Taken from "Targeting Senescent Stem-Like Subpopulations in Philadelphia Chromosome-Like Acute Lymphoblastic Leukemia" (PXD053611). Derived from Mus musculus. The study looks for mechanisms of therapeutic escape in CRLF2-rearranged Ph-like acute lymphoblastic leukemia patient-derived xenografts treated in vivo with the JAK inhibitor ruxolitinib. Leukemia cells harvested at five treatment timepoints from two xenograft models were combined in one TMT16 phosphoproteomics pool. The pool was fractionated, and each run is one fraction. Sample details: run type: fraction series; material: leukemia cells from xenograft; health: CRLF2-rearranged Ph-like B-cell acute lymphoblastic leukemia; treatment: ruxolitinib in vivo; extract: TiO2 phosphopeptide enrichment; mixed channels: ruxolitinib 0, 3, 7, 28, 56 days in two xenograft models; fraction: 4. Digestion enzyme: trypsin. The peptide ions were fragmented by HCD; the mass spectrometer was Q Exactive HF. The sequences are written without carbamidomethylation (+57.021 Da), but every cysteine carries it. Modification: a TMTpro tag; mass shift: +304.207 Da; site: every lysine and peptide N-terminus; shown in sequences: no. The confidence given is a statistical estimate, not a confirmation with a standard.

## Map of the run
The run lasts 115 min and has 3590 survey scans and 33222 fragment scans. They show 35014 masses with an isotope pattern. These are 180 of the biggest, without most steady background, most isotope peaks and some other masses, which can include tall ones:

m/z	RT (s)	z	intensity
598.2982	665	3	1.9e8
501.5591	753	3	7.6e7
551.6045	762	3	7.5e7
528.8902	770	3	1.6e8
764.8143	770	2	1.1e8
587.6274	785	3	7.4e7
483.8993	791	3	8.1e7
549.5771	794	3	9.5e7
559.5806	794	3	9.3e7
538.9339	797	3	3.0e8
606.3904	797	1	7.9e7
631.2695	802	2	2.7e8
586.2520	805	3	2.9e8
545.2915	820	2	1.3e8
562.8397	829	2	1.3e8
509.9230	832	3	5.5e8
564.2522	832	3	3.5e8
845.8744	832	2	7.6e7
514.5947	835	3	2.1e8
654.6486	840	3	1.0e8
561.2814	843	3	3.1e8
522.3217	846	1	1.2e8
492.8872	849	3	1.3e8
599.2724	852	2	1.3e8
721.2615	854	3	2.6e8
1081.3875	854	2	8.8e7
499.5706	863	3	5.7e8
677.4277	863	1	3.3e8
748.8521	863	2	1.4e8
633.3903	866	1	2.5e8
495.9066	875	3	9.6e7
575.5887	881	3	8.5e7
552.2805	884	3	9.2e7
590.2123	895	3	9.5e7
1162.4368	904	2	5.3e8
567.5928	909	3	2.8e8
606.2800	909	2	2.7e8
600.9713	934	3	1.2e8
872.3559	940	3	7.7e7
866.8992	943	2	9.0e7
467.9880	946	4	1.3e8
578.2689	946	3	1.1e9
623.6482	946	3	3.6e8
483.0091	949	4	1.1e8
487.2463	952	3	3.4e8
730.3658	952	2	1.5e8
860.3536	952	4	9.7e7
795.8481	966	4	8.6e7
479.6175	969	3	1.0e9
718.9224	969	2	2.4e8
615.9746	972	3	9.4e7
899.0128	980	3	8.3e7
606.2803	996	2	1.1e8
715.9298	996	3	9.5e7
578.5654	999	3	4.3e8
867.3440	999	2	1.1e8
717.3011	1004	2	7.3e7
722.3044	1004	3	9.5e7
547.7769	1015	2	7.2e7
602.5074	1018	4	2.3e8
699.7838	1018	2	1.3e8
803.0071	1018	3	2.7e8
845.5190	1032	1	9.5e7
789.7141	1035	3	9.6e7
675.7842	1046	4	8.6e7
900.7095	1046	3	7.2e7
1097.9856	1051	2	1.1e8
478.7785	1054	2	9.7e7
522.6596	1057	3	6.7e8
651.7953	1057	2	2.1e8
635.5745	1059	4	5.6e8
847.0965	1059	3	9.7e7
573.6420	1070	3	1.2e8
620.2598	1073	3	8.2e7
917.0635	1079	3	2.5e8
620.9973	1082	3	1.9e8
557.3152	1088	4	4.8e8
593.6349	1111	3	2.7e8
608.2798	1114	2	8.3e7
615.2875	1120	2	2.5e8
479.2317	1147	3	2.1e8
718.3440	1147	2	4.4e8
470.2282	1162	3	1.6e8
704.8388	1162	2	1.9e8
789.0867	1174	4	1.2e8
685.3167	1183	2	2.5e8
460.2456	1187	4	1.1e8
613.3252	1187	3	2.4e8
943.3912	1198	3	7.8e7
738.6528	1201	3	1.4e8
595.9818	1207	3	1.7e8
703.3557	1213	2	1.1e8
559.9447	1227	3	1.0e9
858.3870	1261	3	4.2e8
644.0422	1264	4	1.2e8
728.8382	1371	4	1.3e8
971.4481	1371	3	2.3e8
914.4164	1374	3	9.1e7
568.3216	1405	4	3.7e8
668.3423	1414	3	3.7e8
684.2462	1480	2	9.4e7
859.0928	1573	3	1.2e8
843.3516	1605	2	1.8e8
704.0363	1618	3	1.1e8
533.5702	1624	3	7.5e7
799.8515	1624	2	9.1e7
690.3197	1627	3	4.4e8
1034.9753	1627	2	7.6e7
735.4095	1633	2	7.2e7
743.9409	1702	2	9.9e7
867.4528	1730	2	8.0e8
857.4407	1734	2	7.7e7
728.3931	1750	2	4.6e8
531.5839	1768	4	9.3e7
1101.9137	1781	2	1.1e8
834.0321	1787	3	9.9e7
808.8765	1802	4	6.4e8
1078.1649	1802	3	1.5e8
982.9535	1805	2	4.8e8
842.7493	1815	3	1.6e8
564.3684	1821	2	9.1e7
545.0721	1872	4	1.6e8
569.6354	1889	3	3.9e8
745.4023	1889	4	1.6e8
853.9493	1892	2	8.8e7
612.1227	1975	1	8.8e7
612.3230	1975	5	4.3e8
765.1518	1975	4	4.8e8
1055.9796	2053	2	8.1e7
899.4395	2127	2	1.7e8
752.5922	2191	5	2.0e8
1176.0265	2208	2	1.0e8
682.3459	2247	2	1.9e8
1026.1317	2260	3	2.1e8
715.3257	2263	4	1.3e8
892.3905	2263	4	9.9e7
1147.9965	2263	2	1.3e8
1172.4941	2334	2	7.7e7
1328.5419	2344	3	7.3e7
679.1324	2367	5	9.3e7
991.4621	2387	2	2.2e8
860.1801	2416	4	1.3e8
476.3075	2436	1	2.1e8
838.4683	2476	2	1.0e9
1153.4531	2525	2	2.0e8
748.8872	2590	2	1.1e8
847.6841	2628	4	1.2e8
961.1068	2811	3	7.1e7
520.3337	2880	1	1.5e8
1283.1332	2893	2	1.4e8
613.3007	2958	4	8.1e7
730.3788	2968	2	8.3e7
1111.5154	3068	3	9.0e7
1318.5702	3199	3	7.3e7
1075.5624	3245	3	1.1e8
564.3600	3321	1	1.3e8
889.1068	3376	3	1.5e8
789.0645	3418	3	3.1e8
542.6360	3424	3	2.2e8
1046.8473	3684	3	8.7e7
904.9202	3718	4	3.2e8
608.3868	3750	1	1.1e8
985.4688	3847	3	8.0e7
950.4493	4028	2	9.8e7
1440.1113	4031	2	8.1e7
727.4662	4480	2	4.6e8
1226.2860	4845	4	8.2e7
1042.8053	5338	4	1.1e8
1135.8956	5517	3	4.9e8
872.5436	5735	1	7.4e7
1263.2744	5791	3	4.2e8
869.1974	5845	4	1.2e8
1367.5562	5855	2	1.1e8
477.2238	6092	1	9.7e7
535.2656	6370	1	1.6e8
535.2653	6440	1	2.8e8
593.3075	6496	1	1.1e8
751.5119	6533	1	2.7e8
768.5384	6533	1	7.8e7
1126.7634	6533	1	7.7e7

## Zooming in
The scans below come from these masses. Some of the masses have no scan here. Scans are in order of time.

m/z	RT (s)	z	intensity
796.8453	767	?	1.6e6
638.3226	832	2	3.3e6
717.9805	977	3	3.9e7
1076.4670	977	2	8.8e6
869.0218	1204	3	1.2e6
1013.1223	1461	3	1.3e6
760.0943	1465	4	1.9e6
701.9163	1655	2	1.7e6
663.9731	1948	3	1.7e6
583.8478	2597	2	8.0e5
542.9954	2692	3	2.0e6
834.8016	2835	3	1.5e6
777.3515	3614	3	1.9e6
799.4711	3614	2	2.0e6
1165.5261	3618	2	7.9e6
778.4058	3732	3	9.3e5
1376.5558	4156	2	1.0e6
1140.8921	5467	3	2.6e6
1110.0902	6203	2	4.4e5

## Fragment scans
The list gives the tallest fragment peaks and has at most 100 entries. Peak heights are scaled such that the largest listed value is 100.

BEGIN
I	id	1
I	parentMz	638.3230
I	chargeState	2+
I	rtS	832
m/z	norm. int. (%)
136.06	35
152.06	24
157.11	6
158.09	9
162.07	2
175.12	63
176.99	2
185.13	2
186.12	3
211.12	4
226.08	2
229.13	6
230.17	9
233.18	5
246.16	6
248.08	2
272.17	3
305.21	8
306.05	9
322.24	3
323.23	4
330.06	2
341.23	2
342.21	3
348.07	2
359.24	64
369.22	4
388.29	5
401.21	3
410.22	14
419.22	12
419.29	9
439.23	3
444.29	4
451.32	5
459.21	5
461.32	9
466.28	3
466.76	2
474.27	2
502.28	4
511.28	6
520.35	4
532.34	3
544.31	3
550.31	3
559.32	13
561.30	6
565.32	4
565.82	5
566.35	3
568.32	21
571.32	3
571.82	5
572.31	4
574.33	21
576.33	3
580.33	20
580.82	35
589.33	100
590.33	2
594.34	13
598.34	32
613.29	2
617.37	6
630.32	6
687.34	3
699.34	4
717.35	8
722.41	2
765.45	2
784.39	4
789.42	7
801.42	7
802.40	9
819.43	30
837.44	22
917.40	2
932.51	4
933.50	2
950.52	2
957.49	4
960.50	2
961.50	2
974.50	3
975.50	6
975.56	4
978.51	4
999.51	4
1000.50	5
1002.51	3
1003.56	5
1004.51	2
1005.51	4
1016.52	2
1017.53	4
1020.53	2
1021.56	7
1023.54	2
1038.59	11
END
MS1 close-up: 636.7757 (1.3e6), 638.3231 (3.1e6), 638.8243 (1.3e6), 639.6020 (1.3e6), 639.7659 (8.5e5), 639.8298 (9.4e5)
Identified fragments: 157.11 y1-H2O | 158.09 y1-NH3 | 175.12 y1 | 185.13 int. IA | 229.13 y2-NH3 | 246.16 y2 | 305.21 cleaved tag | 341.23 y3-H2O | 342.21 y3-NH3 | 359.24 y3 | 410.22 b5-H3PO4^2 | 459.21 b5^2 | 461.32 b1 | 466.76 b6-H3PO4^2 | 474.27 y4 | 502.28 b7-H3PO4^2 | 520.35 a2 | 561.30 y5 | 589.33 prec-H3PO4^2 | 617.37 b3-H3PO4 | 630.32 y6-H3PO4 | 717.35 y7-H3PO4 | 819.43 b5-H3PO4 | 917.40 b5 | 932.51 b6-H3PO4 | 1003.56 b7-H3PO4
Peptide: RSS(ph)SDIAR - 0.45; alternatively RSS(ph)SDLAR - 0.45
The sequence fits with Ile and with Leu.

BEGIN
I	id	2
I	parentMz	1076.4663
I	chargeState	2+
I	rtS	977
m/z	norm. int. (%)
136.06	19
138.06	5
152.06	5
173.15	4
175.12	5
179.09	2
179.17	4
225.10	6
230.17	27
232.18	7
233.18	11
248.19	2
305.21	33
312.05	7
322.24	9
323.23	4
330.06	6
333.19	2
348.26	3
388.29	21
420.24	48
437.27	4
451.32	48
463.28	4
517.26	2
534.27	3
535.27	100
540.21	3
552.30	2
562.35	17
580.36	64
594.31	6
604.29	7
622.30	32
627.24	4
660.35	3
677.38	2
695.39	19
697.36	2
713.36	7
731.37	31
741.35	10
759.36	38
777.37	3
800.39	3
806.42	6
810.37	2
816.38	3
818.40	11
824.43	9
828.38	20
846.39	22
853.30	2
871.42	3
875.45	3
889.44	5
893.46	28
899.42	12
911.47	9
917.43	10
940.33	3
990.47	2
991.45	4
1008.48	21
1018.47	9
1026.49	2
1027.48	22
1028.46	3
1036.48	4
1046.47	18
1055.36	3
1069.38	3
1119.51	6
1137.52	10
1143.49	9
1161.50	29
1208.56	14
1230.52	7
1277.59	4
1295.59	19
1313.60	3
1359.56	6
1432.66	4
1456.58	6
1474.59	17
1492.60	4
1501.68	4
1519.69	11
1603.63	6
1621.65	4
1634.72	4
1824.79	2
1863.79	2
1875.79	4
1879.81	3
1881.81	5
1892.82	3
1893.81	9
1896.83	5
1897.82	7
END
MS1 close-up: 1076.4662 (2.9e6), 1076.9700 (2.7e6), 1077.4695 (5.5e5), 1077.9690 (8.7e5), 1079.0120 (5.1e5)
Identified fragments: 225.10 int. SH | 305.21 cleaved tag | 420.24 b1 | 451.32 y1 | 517.26 b2-H2O | 535.27 b2 | 562.35 y2-H2O | 580.36 y2 | 594.31 a3 | 604.29 b3-H2O | 622.30 b3 | 677.38 y3-H2O | 695.39 y3 | 731.37 a4 | 741.35 b4-H2O | 759.36 b4 | 806.42 y4-H2O | 818.40 a5 | 824.43 y4 | 828.38 b5-H2O | 846.39 b5 | 889.44 a6 | 893.46 y5-H3PO4 | 899.42 b6-H2O | 917.43 b6 | 1008.48 y6-H3PO4 | 1018.47 a7 | 1027.48 prec-H3PO4^2 | 1028.46 b7-H2O | 1046.47 b7 | 1137.52 y7-H3PO4 | 1143.49 b8-H2O | 1161.50 b8 | 1208.56 y8-H3PO4 | 1230.52 b9-H3PO4 | 1295.59 y9-H3PO4 | 1359.56 b10-H3PO4 | 1432.66 y10-H3PO4 | 1474.59 b11-H3PO4 | 1519.69 y11-H3PO4 | 1603.63 b12-H3PO4 | 1634.72 y12-H3PO4
Peptide: DDSHSAEDS(ph)EDEK - 0.99

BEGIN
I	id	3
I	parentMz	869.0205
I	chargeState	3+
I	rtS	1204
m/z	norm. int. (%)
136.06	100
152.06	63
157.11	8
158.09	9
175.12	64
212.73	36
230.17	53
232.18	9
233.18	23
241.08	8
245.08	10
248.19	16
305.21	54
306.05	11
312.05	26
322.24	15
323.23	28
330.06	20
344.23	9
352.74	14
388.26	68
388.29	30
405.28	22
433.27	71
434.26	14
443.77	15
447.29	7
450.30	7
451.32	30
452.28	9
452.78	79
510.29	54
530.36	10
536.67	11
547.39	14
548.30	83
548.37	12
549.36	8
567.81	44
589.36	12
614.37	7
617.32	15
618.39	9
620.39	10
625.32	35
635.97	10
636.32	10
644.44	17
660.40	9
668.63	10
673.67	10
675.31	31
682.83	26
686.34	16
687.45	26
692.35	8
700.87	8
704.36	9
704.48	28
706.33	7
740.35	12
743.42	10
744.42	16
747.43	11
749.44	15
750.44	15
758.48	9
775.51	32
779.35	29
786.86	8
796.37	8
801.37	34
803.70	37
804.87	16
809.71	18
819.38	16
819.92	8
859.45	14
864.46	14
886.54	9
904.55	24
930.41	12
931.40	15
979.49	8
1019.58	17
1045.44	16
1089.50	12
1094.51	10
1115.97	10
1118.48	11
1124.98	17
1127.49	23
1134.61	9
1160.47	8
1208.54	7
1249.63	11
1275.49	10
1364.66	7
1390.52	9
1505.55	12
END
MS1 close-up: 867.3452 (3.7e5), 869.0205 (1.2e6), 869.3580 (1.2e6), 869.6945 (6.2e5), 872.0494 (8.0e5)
Identified fragments: 157.11 y1-H2O | 158.09 y1-NH3 | 175.12 y1 | 305.21 cleaved tag | 344.23 y3-NH3^2 | 352.74 y3^2 | 388.26 y4^2 | 405.28 a1 | 433.27 b1 | 443.77 y5-H2O^2 | 452.78 y5^2 | 510.29 y6^2 | 567.81 y7^2 | 625.32 y8^2 | 682.83 y9^2 | 687.45 y3-NH3 | 704.48 y3 | 740.35 y10^2 | 758.48 y4-NH3 | 775.51 y4 | 886.54 y5-H2O | 904.55 y5 | 1019.58 y6 | 1134.61 y7 | 1249.63 y8 | 1364.66 y9
Peptide: QES(ph)S(ph)DDDDDDDEAPKR - 0.99

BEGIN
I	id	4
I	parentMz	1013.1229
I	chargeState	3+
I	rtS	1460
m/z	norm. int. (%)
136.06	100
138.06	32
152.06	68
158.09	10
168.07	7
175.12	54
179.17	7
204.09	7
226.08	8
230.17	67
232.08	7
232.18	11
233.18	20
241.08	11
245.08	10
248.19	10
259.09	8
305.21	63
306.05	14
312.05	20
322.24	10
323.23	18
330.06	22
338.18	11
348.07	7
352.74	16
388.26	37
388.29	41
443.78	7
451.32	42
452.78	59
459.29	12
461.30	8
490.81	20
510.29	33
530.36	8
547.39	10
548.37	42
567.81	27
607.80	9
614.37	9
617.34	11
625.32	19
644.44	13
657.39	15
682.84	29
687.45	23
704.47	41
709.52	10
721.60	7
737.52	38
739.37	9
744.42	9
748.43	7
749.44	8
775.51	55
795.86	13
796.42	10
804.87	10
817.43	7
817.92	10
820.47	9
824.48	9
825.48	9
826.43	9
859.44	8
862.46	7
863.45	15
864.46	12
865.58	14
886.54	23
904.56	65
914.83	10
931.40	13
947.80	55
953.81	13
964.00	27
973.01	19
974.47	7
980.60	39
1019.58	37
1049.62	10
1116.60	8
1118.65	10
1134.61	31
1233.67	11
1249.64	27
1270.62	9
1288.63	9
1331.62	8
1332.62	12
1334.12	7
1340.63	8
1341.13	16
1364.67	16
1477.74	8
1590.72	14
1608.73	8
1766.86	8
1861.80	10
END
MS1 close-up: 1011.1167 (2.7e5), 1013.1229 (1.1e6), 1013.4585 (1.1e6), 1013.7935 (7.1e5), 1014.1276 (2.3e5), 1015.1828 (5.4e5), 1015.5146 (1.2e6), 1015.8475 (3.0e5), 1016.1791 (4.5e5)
Compared with scan 3, the neutral mass is about 432.31 Da heavier. The peaks in common include that scan's y6, y6^2, y7, y7^2, y8, y8^2, y9 and y9^2. Moved by the same mass: scan 3's b1 to 865.58 (b2 here).
Identified fragments: 158.09 y1-NH3 | 175.12 y1 | 305.21 cleaved tag | 352.74 y3^2 | 388.26 y4^2 | 443.78 y5-H2O^2 | 452.78 y5^2 | 510.29 y6^2 | 567.81 y7^2 | 625.32 y8^2 | 682.84 y9^2 | 687.45 y3-NH3 | 704.47 y3 | 709.52 a1 | 737.52 b1 | 775.51 y4 | 865.58 b2 | 886.54 y5-H2O | 904.56 y5 | 1019.58 y6 | 1116.60 y7-H2O | 1134.61 y7 | 1249.64 y8 | 1364.67 y9
Peptide: KQES(ph)S(ph)DDDDDDDEAPKR - 0.99

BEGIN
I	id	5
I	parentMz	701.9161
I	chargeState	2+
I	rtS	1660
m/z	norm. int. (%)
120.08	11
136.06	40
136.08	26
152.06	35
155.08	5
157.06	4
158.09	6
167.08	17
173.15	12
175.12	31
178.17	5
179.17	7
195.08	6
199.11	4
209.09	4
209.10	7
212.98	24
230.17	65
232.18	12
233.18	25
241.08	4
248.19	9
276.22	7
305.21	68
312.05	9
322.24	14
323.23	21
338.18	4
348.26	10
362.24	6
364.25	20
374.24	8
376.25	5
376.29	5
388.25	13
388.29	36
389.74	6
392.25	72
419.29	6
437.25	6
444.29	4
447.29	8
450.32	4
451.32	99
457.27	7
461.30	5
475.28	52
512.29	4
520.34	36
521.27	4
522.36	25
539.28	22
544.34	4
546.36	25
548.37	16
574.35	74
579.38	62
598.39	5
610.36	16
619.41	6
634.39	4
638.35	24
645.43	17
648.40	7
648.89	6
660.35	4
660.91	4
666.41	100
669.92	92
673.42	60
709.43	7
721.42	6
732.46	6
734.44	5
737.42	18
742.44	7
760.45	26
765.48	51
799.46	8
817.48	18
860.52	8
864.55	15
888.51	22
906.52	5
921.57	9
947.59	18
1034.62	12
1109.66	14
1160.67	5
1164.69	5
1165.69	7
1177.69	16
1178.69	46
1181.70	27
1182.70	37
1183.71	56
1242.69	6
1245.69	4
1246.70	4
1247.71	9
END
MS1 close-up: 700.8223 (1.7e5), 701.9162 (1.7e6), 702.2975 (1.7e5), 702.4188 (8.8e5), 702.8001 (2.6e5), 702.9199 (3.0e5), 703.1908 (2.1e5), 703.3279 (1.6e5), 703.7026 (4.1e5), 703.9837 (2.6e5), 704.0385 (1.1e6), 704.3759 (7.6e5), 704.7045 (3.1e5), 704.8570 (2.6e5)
Identified fragments: 305.21 cleaved tag | 364.25 a1 | 374.24 y5-H2O^2 | 392.25 b1 | 451.32 y1 | 475.28 b2-CH4SO | 521.27 b2-H2O | 522.36 y2 | 539.28 b2 | 574.35 b3-CH4SO | 579.38 y3 | 610.36 a3 | 638.35 b3 | 648.40 y4-H2O | 666.41 y4 | 669.92 prec-CH4SO^2 | 673.42 b4-CH4SO | 709.43 a4 | 737.42 b4 | 760.45 b5-CH4SO | 765.48 y5 | 817.48 b6-CH4SO | 864.55 y6 | 888.51 b7-CH4SO | 947.59 y7-CH4SO
Peptide: SM(ox)VVSGAK - 0.99

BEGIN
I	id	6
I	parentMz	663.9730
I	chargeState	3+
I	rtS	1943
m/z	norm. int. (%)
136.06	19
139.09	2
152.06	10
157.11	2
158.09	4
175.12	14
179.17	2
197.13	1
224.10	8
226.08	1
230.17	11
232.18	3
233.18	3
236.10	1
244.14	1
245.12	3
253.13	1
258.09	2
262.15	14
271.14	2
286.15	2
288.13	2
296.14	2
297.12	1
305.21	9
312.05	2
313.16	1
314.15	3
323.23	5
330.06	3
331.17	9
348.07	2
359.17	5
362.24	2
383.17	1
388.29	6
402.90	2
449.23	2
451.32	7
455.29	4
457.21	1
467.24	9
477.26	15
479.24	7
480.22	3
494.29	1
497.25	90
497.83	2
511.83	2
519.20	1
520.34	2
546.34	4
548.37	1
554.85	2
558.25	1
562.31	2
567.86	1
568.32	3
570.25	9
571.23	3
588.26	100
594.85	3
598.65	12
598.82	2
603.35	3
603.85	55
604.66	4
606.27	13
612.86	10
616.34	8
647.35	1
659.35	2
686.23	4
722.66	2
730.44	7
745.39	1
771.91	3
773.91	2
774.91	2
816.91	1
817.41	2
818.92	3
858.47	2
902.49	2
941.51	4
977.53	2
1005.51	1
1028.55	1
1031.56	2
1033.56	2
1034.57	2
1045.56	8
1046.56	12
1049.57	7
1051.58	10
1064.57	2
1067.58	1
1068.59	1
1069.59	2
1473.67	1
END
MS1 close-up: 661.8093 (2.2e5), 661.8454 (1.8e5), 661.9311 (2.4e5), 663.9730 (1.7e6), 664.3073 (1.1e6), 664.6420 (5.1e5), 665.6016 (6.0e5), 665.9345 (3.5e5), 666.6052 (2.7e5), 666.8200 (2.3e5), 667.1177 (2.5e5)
Identified fragments: 157.11 y1-H2O | 158.09 y1-NH3 | 175.12 y1 | 244.14 y2-H2O | 245.12 y2-NH3 | 262.15 y2 | 305.21 cleaved tag | 331.17 y3-H3PO4 | 362.24 b1 | 455.29 b3^2 | 477.26 b2 | 511.83 b4^2 | 546.34 b5-H3PO4^2 | 588.26 y5-H3PO4 | 603.85 b6-H3PO4^2 | 686.23 y5
Peptide: GDKLS(ph)DPCS(ph)SR - 0.98

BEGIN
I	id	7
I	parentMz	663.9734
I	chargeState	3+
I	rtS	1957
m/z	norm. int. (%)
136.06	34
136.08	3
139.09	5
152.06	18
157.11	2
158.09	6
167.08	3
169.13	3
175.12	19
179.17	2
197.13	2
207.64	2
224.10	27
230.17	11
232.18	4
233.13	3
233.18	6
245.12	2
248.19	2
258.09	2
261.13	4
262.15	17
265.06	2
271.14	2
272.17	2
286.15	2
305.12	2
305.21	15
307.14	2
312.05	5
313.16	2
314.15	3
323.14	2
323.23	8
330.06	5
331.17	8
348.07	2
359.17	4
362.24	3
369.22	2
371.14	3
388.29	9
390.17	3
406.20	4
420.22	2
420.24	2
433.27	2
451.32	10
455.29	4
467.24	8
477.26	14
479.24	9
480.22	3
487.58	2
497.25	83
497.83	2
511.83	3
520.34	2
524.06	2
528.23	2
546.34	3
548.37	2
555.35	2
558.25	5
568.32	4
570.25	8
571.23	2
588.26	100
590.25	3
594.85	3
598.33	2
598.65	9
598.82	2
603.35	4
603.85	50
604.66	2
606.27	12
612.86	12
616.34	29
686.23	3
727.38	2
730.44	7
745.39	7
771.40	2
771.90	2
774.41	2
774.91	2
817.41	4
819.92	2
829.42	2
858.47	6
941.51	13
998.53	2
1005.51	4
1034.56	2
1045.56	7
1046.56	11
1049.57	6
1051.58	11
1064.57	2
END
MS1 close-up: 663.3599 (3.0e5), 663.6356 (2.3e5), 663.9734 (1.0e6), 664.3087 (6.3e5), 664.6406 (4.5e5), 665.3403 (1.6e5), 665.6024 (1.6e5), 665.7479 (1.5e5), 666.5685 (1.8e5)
Same precursor as scan 6 and at about the same time. The peaks in common include that scan's b1, b2, b3^2, b4^2, y1, y2 and y5.
Identified fragments: 157.11 y1-H2O | 158.09 y1-NH3 | 175.12 y1 | 245.12 y2-NH3 | 262.15 y2 | 305.21 cleaved tag | 331.17 y3-H3PO4 | 362.24 b1 | 455.29 b3^2 | 477.26 b2 | 511.83 b4^2 | 546.34 b5-H3PO4^2 | 588.26 y5-H3PO4 | 603.85 b6-H3PO4^2 | 686.23 y5
Peptide: GDKLS(ph)DPCS(ph)SR - 0.95

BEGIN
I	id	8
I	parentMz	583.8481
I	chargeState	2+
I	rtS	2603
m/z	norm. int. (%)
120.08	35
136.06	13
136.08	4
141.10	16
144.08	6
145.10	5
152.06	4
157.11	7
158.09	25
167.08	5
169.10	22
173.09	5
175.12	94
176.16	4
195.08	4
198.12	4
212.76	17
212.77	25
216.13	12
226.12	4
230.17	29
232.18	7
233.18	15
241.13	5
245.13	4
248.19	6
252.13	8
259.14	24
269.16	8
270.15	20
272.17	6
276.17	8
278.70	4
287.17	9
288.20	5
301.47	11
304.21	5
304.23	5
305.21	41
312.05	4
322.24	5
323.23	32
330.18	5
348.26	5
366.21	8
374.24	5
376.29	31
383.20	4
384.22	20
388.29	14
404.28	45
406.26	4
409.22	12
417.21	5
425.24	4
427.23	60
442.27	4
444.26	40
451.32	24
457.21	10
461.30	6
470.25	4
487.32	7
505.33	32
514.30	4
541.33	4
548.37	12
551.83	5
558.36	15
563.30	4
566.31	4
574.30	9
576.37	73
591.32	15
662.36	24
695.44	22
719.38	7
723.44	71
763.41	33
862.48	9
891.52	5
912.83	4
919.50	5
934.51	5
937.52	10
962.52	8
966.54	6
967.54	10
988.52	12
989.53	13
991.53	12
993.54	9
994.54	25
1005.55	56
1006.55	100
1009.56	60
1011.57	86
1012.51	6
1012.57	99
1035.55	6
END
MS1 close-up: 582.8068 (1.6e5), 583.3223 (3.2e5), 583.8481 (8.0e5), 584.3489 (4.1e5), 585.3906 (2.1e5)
Identified fragments: 120.08 immonium F | 157.11 y1-H2O | 158.09 y1-NH3 | 175.12 y1 | 252.13 int. PAT-H2O | 259.14 y2-NH3 | 270.15 int. PAT | 276.17 y2 | 305.21 cleaved tag | 330.18 y3-NH3 | 376.29 a1 | 404.28 b1 | 417.21 int. TAFP | 427.23 y4-NH3 | 444.26 y4 | 487.32 b2-H2O | 505.33 b2 | 548.37 a3 | 558.36 b3-H2O | 574.30 y5-NH3 | 576.37 b3 | 591.32 y5 | 662.36 y6 | 695.44 a4 | 723.44 b4 | 763.41 y7 | 891.52 b6
Peptide: VTAFPATR - 0.99

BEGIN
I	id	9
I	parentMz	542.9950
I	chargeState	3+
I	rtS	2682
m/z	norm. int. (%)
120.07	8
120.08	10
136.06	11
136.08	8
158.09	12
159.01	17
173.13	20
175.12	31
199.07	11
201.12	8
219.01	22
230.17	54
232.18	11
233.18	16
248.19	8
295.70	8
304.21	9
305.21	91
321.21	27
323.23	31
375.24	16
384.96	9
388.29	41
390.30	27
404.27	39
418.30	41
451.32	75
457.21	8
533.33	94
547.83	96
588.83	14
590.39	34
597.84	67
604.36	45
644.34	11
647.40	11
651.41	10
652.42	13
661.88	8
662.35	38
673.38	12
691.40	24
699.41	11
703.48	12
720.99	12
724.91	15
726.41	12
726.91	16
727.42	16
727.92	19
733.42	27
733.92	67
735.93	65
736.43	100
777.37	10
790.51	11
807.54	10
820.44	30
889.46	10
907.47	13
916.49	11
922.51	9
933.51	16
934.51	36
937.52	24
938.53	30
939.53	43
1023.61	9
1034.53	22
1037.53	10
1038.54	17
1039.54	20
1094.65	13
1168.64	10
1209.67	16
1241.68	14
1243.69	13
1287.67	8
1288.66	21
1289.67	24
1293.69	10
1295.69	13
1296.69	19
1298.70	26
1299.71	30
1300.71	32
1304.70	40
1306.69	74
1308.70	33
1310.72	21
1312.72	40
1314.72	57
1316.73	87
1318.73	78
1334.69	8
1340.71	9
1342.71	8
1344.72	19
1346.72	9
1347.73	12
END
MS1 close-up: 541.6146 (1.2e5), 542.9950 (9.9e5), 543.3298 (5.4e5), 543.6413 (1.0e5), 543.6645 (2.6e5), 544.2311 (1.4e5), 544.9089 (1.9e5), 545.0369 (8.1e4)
Identified fragments: 295.70 y2-NH3^2 | 304.21 y2^2 | 305.21 cleaved tag | 390.30 a1 | 404.27 y4^2 | 418.30 b1 | 451.32 y1 | 533.33 b2 | 547.83 y7^2 | 588.83 b8^2 | 590.39 y2-NH3 | 604.36 b3 | 673.38 b4-H2O | 691.40 b4 | 703.48 y3-NH3 | 790.51 y4-NH3 | 807.54 y4 | 820.44 b5 | 889.46 b6-H2O | 907.47 b6 | 1023.61 y6 | 1094.65 y7 | 1209.67 y8
Peptide: LDASESLRK - 0.99

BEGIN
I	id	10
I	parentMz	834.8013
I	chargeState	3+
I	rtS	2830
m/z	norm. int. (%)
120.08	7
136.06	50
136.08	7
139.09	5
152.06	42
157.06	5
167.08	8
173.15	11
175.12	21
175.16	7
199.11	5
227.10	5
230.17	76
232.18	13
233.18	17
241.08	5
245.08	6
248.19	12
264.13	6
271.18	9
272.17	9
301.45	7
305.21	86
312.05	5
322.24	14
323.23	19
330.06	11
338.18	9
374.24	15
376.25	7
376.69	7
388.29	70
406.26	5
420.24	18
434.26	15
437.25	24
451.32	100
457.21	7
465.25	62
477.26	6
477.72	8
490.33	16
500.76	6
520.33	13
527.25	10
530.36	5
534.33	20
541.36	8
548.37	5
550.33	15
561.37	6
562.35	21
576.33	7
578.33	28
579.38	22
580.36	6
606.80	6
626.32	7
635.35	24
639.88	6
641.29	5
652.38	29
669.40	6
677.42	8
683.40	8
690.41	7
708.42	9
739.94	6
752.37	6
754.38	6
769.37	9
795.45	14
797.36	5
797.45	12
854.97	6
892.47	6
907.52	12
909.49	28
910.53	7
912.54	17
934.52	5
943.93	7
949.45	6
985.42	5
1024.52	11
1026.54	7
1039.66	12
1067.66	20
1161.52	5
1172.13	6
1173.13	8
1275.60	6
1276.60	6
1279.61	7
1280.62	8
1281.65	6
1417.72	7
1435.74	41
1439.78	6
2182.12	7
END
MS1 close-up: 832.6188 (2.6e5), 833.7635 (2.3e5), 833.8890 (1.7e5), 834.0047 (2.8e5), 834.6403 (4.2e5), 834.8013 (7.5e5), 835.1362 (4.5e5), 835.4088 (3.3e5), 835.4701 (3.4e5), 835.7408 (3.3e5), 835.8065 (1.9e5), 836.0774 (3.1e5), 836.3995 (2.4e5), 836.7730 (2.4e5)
Identified fragments: 305.21 cleaved tag | 437.25 a1 | 451.32 y1 | 465.25 b1 | 527.25 int. PGGSLD | 534.33 b4^2 | 550.33 a2 | 561.37 y2-H2O | 562.35 y2-NH3 | 578.33 b2 | 579.38 y2 | 635.35 b3 | 639.88 b7^2 | 683.40 b8^2 | 690.41 y3-H2O | 708.42 y3 | 739.94 b9^2 | 795.45 y4 | 797.45 b10^2 | 892.47 y5-NH3 | 909.49 y5 | 934.52 y12^2 | 1024.52 y6 | 1026.54 b14^2 | 1039.66 a4 | 1067.66 b4 | 1281.65 y9 | 1417.72 y11-H2O | 1435.74 y11
Peptide: CIGKPGGSLDNSEQK - 0.99

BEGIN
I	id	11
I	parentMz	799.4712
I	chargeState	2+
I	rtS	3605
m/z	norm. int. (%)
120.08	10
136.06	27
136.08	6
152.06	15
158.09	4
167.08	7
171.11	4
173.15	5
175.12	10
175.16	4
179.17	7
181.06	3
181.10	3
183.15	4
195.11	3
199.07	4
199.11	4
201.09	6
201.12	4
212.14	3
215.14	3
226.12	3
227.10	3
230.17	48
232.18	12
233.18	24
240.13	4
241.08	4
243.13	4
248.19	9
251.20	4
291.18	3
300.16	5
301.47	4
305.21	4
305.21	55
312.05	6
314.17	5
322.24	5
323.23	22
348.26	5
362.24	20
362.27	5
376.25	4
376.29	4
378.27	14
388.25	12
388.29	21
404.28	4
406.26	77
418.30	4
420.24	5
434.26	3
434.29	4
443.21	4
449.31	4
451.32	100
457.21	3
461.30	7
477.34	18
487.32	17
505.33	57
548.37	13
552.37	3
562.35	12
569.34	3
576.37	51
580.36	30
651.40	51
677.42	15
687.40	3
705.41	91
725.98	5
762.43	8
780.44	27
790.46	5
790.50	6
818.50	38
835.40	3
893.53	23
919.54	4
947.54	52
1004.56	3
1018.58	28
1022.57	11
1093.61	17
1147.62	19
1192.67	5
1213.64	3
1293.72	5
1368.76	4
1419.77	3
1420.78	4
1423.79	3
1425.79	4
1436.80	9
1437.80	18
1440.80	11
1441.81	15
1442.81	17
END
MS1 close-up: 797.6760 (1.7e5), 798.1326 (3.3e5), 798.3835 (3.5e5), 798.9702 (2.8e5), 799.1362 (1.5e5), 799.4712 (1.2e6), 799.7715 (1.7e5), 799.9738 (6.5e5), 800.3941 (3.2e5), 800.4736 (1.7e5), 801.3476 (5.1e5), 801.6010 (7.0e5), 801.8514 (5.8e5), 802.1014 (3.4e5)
Identified fragments: 171.11 int. VA | 201.09 int. AE | 215.14 int. EL-CO | 243.13 int. EL | 300.16 int. VAE | 305.21 cleaved tag | 314.17 int. AEL | 378.27 a1 | 406.26 b1 | 434.29 y1-NH3 | 443.21 int. AELE | 451.32 y1 | 477.34 a2 | 487.32 b2-H2O | 505.33 b2 | 548.37 a3 | 562.35 y2-H2O | 576.37 b3 | 580.36 y2 | 651.40 y3 | 677.42 a4 | 687.40 b4-H2O | 705.41 b4 | 762.43 y4-H2O | 780.44 y4 | 790.46 prec-H2O^2 | 790.50 a5 | 818.50 b5 | 893.53 y5 | 919.54 a6 | 947.54 b6 | 1004.56 y6-H2O | 1018.58 b7 | 1022.57 y6 | 1093.61 y7 | 1147.62 b8 | 1192.67 y8
Peptide: TVAELEAEK - 0.99

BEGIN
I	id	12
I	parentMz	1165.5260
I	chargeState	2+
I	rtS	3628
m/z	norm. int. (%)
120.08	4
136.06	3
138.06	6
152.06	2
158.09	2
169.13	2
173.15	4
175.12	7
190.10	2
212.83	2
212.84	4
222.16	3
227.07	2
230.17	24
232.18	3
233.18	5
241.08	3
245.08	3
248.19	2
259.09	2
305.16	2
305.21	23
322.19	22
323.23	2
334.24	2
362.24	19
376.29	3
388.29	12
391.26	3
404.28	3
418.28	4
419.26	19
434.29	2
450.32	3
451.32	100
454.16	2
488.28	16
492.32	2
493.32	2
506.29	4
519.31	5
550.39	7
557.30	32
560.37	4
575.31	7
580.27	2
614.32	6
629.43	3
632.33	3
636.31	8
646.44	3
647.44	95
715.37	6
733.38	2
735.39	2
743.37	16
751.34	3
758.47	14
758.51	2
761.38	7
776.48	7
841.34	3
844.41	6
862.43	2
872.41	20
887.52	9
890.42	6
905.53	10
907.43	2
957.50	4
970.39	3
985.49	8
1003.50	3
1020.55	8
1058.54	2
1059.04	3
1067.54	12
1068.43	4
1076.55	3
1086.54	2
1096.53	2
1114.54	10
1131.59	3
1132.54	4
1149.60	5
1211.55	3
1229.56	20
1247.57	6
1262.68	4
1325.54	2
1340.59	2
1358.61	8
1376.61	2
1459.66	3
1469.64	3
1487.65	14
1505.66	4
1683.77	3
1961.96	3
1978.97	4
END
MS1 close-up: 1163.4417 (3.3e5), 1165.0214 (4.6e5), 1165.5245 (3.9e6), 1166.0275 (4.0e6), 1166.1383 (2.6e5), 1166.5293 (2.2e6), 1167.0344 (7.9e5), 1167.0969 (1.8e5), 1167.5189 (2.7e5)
Identified fragments: 227.07 int. ED-H2O | 241.08 int. EE-H2O | 245.08 int. ED | 259.09 int. EE | 305.21 cleaved tag | 334.24 a1 | 362.24 b1 | 391.26 a2 | 419.26 b2 | 434.29 y1-NH3 | 451.32 y1 | 488.28 b3-H3PO4 | 550.39 y2 | 629.43 y3-H2O | 647.44 y3 | 758.47 y4-H2O | 776.48 y4 | 841.34 b6-H3PO4 | 887.52 y5-H2O | 905.53 y5 | 970.39 b7-H3PO4 | 1020.55 y6 | 1131.59 y7-H2O | 1149.60 y7 | 1262.68 y8
Peptide: GGS(ph)S(ph)GEELEDEEPVK - 0.99

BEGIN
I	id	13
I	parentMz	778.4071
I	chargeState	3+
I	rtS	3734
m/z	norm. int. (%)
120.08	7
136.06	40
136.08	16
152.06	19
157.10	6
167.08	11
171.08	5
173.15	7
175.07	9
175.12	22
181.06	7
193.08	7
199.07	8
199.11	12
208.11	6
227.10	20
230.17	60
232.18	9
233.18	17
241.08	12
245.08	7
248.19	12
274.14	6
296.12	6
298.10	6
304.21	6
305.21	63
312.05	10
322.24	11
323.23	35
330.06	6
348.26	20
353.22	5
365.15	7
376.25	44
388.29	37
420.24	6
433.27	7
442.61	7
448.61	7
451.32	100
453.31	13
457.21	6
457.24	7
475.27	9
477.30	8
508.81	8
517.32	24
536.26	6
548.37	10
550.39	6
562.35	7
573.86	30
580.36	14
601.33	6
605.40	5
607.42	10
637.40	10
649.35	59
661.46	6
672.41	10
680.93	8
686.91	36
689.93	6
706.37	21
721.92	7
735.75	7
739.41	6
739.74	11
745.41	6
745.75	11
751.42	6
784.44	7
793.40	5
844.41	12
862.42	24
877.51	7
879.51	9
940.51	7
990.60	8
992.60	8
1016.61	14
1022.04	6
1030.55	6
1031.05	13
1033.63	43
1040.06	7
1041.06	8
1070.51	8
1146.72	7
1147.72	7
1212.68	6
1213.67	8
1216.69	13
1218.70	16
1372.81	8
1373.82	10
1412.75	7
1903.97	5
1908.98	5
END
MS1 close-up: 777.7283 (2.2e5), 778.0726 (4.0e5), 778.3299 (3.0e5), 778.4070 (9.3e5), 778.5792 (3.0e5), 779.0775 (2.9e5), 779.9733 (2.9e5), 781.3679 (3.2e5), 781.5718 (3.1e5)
Identified fragments: 304.21 y2^2 | 305.21 cleaved tag | 348.26 a1 | 376.25 b1 | 451.32 y1 | 477.30 b2 | 508.81 y6-NH3^2 | 517.32 y6^2 | 573.86 y7^2 | 607.42 y2 | 649.35 b4 | 686.91 y9^2 | 706.37 b5 | 745.41 prec-H3PO4^3 | 745.75 prec-H3PO4^3 isotope | 793.40 b6 | 862.42 b7-H3PO4 | 1016.61 y6-NH3 | 1033.63 y6 | 1146.72 y7 | 1147.72 y7 isotope | 1372.81 y9 | 1373.82 y9 isotope
Peptide: ATGDGSS(ph)PELPSLERK via the M+1 peak - 0.95

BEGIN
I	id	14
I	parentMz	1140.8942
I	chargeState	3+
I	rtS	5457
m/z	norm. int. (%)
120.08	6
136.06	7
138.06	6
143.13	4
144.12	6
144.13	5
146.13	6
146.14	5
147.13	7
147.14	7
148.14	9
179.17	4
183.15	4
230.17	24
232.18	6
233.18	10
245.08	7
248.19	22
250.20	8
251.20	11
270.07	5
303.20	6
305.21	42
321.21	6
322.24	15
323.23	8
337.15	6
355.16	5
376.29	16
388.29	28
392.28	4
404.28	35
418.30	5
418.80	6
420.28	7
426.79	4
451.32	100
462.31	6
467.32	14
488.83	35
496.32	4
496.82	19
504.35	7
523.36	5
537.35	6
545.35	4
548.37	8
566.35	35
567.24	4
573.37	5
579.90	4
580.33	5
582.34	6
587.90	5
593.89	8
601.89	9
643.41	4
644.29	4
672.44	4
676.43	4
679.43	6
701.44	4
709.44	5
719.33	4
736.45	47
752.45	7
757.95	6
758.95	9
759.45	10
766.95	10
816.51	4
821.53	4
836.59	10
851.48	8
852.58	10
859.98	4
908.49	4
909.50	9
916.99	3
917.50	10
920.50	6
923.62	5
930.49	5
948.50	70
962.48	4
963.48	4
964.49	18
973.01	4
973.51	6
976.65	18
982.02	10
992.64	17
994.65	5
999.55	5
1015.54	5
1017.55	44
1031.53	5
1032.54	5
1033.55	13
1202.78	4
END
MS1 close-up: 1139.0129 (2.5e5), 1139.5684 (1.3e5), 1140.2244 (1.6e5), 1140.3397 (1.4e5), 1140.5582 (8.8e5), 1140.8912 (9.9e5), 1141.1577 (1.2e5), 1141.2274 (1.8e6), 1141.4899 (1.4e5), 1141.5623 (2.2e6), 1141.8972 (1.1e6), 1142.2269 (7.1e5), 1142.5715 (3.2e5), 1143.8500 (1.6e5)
Identified fragments: no ion series assigned
Peptide: none found

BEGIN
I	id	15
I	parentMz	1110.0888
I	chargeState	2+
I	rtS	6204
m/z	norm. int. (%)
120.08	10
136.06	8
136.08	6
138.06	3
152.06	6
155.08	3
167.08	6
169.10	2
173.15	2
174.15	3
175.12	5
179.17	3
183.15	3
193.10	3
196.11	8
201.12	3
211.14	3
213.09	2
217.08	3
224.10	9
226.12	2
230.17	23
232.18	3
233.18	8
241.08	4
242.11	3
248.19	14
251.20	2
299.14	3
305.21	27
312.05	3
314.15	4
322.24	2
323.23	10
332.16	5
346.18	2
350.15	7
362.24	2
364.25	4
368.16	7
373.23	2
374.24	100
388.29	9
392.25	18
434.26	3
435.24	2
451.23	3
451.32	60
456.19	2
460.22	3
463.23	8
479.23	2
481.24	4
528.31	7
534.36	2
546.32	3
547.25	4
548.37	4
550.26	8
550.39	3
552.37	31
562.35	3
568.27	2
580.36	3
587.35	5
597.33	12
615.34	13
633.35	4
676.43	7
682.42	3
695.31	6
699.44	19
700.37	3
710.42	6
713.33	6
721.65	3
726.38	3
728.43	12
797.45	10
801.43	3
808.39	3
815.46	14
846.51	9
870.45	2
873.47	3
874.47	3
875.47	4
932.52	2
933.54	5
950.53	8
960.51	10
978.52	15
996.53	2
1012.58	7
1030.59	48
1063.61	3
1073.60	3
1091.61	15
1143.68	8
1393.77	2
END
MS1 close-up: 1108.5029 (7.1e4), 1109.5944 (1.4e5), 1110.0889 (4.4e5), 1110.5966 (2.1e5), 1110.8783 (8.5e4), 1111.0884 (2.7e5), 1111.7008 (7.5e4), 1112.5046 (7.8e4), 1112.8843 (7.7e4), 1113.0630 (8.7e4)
Identified fragments: 120.08 immonium F | 136.08 immonium Y | 224.10 int. PGS-H2O | 242.11 int. PGS | 305.21 cleaved tag | 314.15 int. PSF-H2O | 332.16 int. PSF | 451.32 y1 | 479.23 int. PSFF | 528.31 b3-H3PO4 | 534.36 y2-H2O | 552.37 y2 | 615.34 b4-H3PO4 | 695.31 b4-H2O | 699.44 y3 | 728.43 b5-H3PO4 | 797.45 y11^2 | 808.39 b5-H2O | 815.46 b6-H3PO4 | 846.51 y4 | 933.54 y5 | 978.52 b7-H3PO4 | 1012.58 y6-H2O | 1030.59 y6 | 1091.61 b8-H3PO4 | 1143.68 y7 | 1393.77 y9
Peptide: S(ph)PGSISYLPSFFTK - 0.80; alternatively SPGS(ph)ISYLPSFFTK - 0.15
Localization is not certain.

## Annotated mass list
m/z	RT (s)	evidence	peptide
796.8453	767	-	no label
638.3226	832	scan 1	RSS(ph)SDIAR (I or L uncertain)
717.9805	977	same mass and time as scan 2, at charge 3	DDSHSAEDS(ph)EDEK
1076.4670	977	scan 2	DDSHSAEDS(ph)EDEK
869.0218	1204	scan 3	QES(ph)S(ph)DDDDDDDEAPKR
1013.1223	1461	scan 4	KQES(ph)S(ph)DDDDDDDEAPKR
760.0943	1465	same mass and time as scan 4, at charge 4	KQES(ph)S(ph)DDDDDDDEAPKR
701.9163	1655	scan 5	SM(ox)VVSGAK
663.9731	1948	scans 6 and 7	GDKLS(ph)DPCS(ph)SR
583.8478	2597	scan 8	VTAFPATR
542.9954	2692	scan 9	LDASESLRK
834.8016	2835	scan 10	CIGKPGGSLDNSEQK
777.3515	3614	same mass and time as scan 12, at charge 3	GGS(ph)S(ph)GEELEDEEPVK
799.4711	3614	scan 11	TVAELEAEK
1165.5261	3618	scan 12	GGS(ph)S(ph)GEELEDEEPVK
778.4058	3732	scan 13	ATGDGSS(ph)PELPSLERK via the M+1 peak
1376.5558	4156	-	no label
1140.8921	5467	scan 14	no label
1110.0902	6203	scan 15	S(ph)PGSISYLPSFFTK (site uncertain)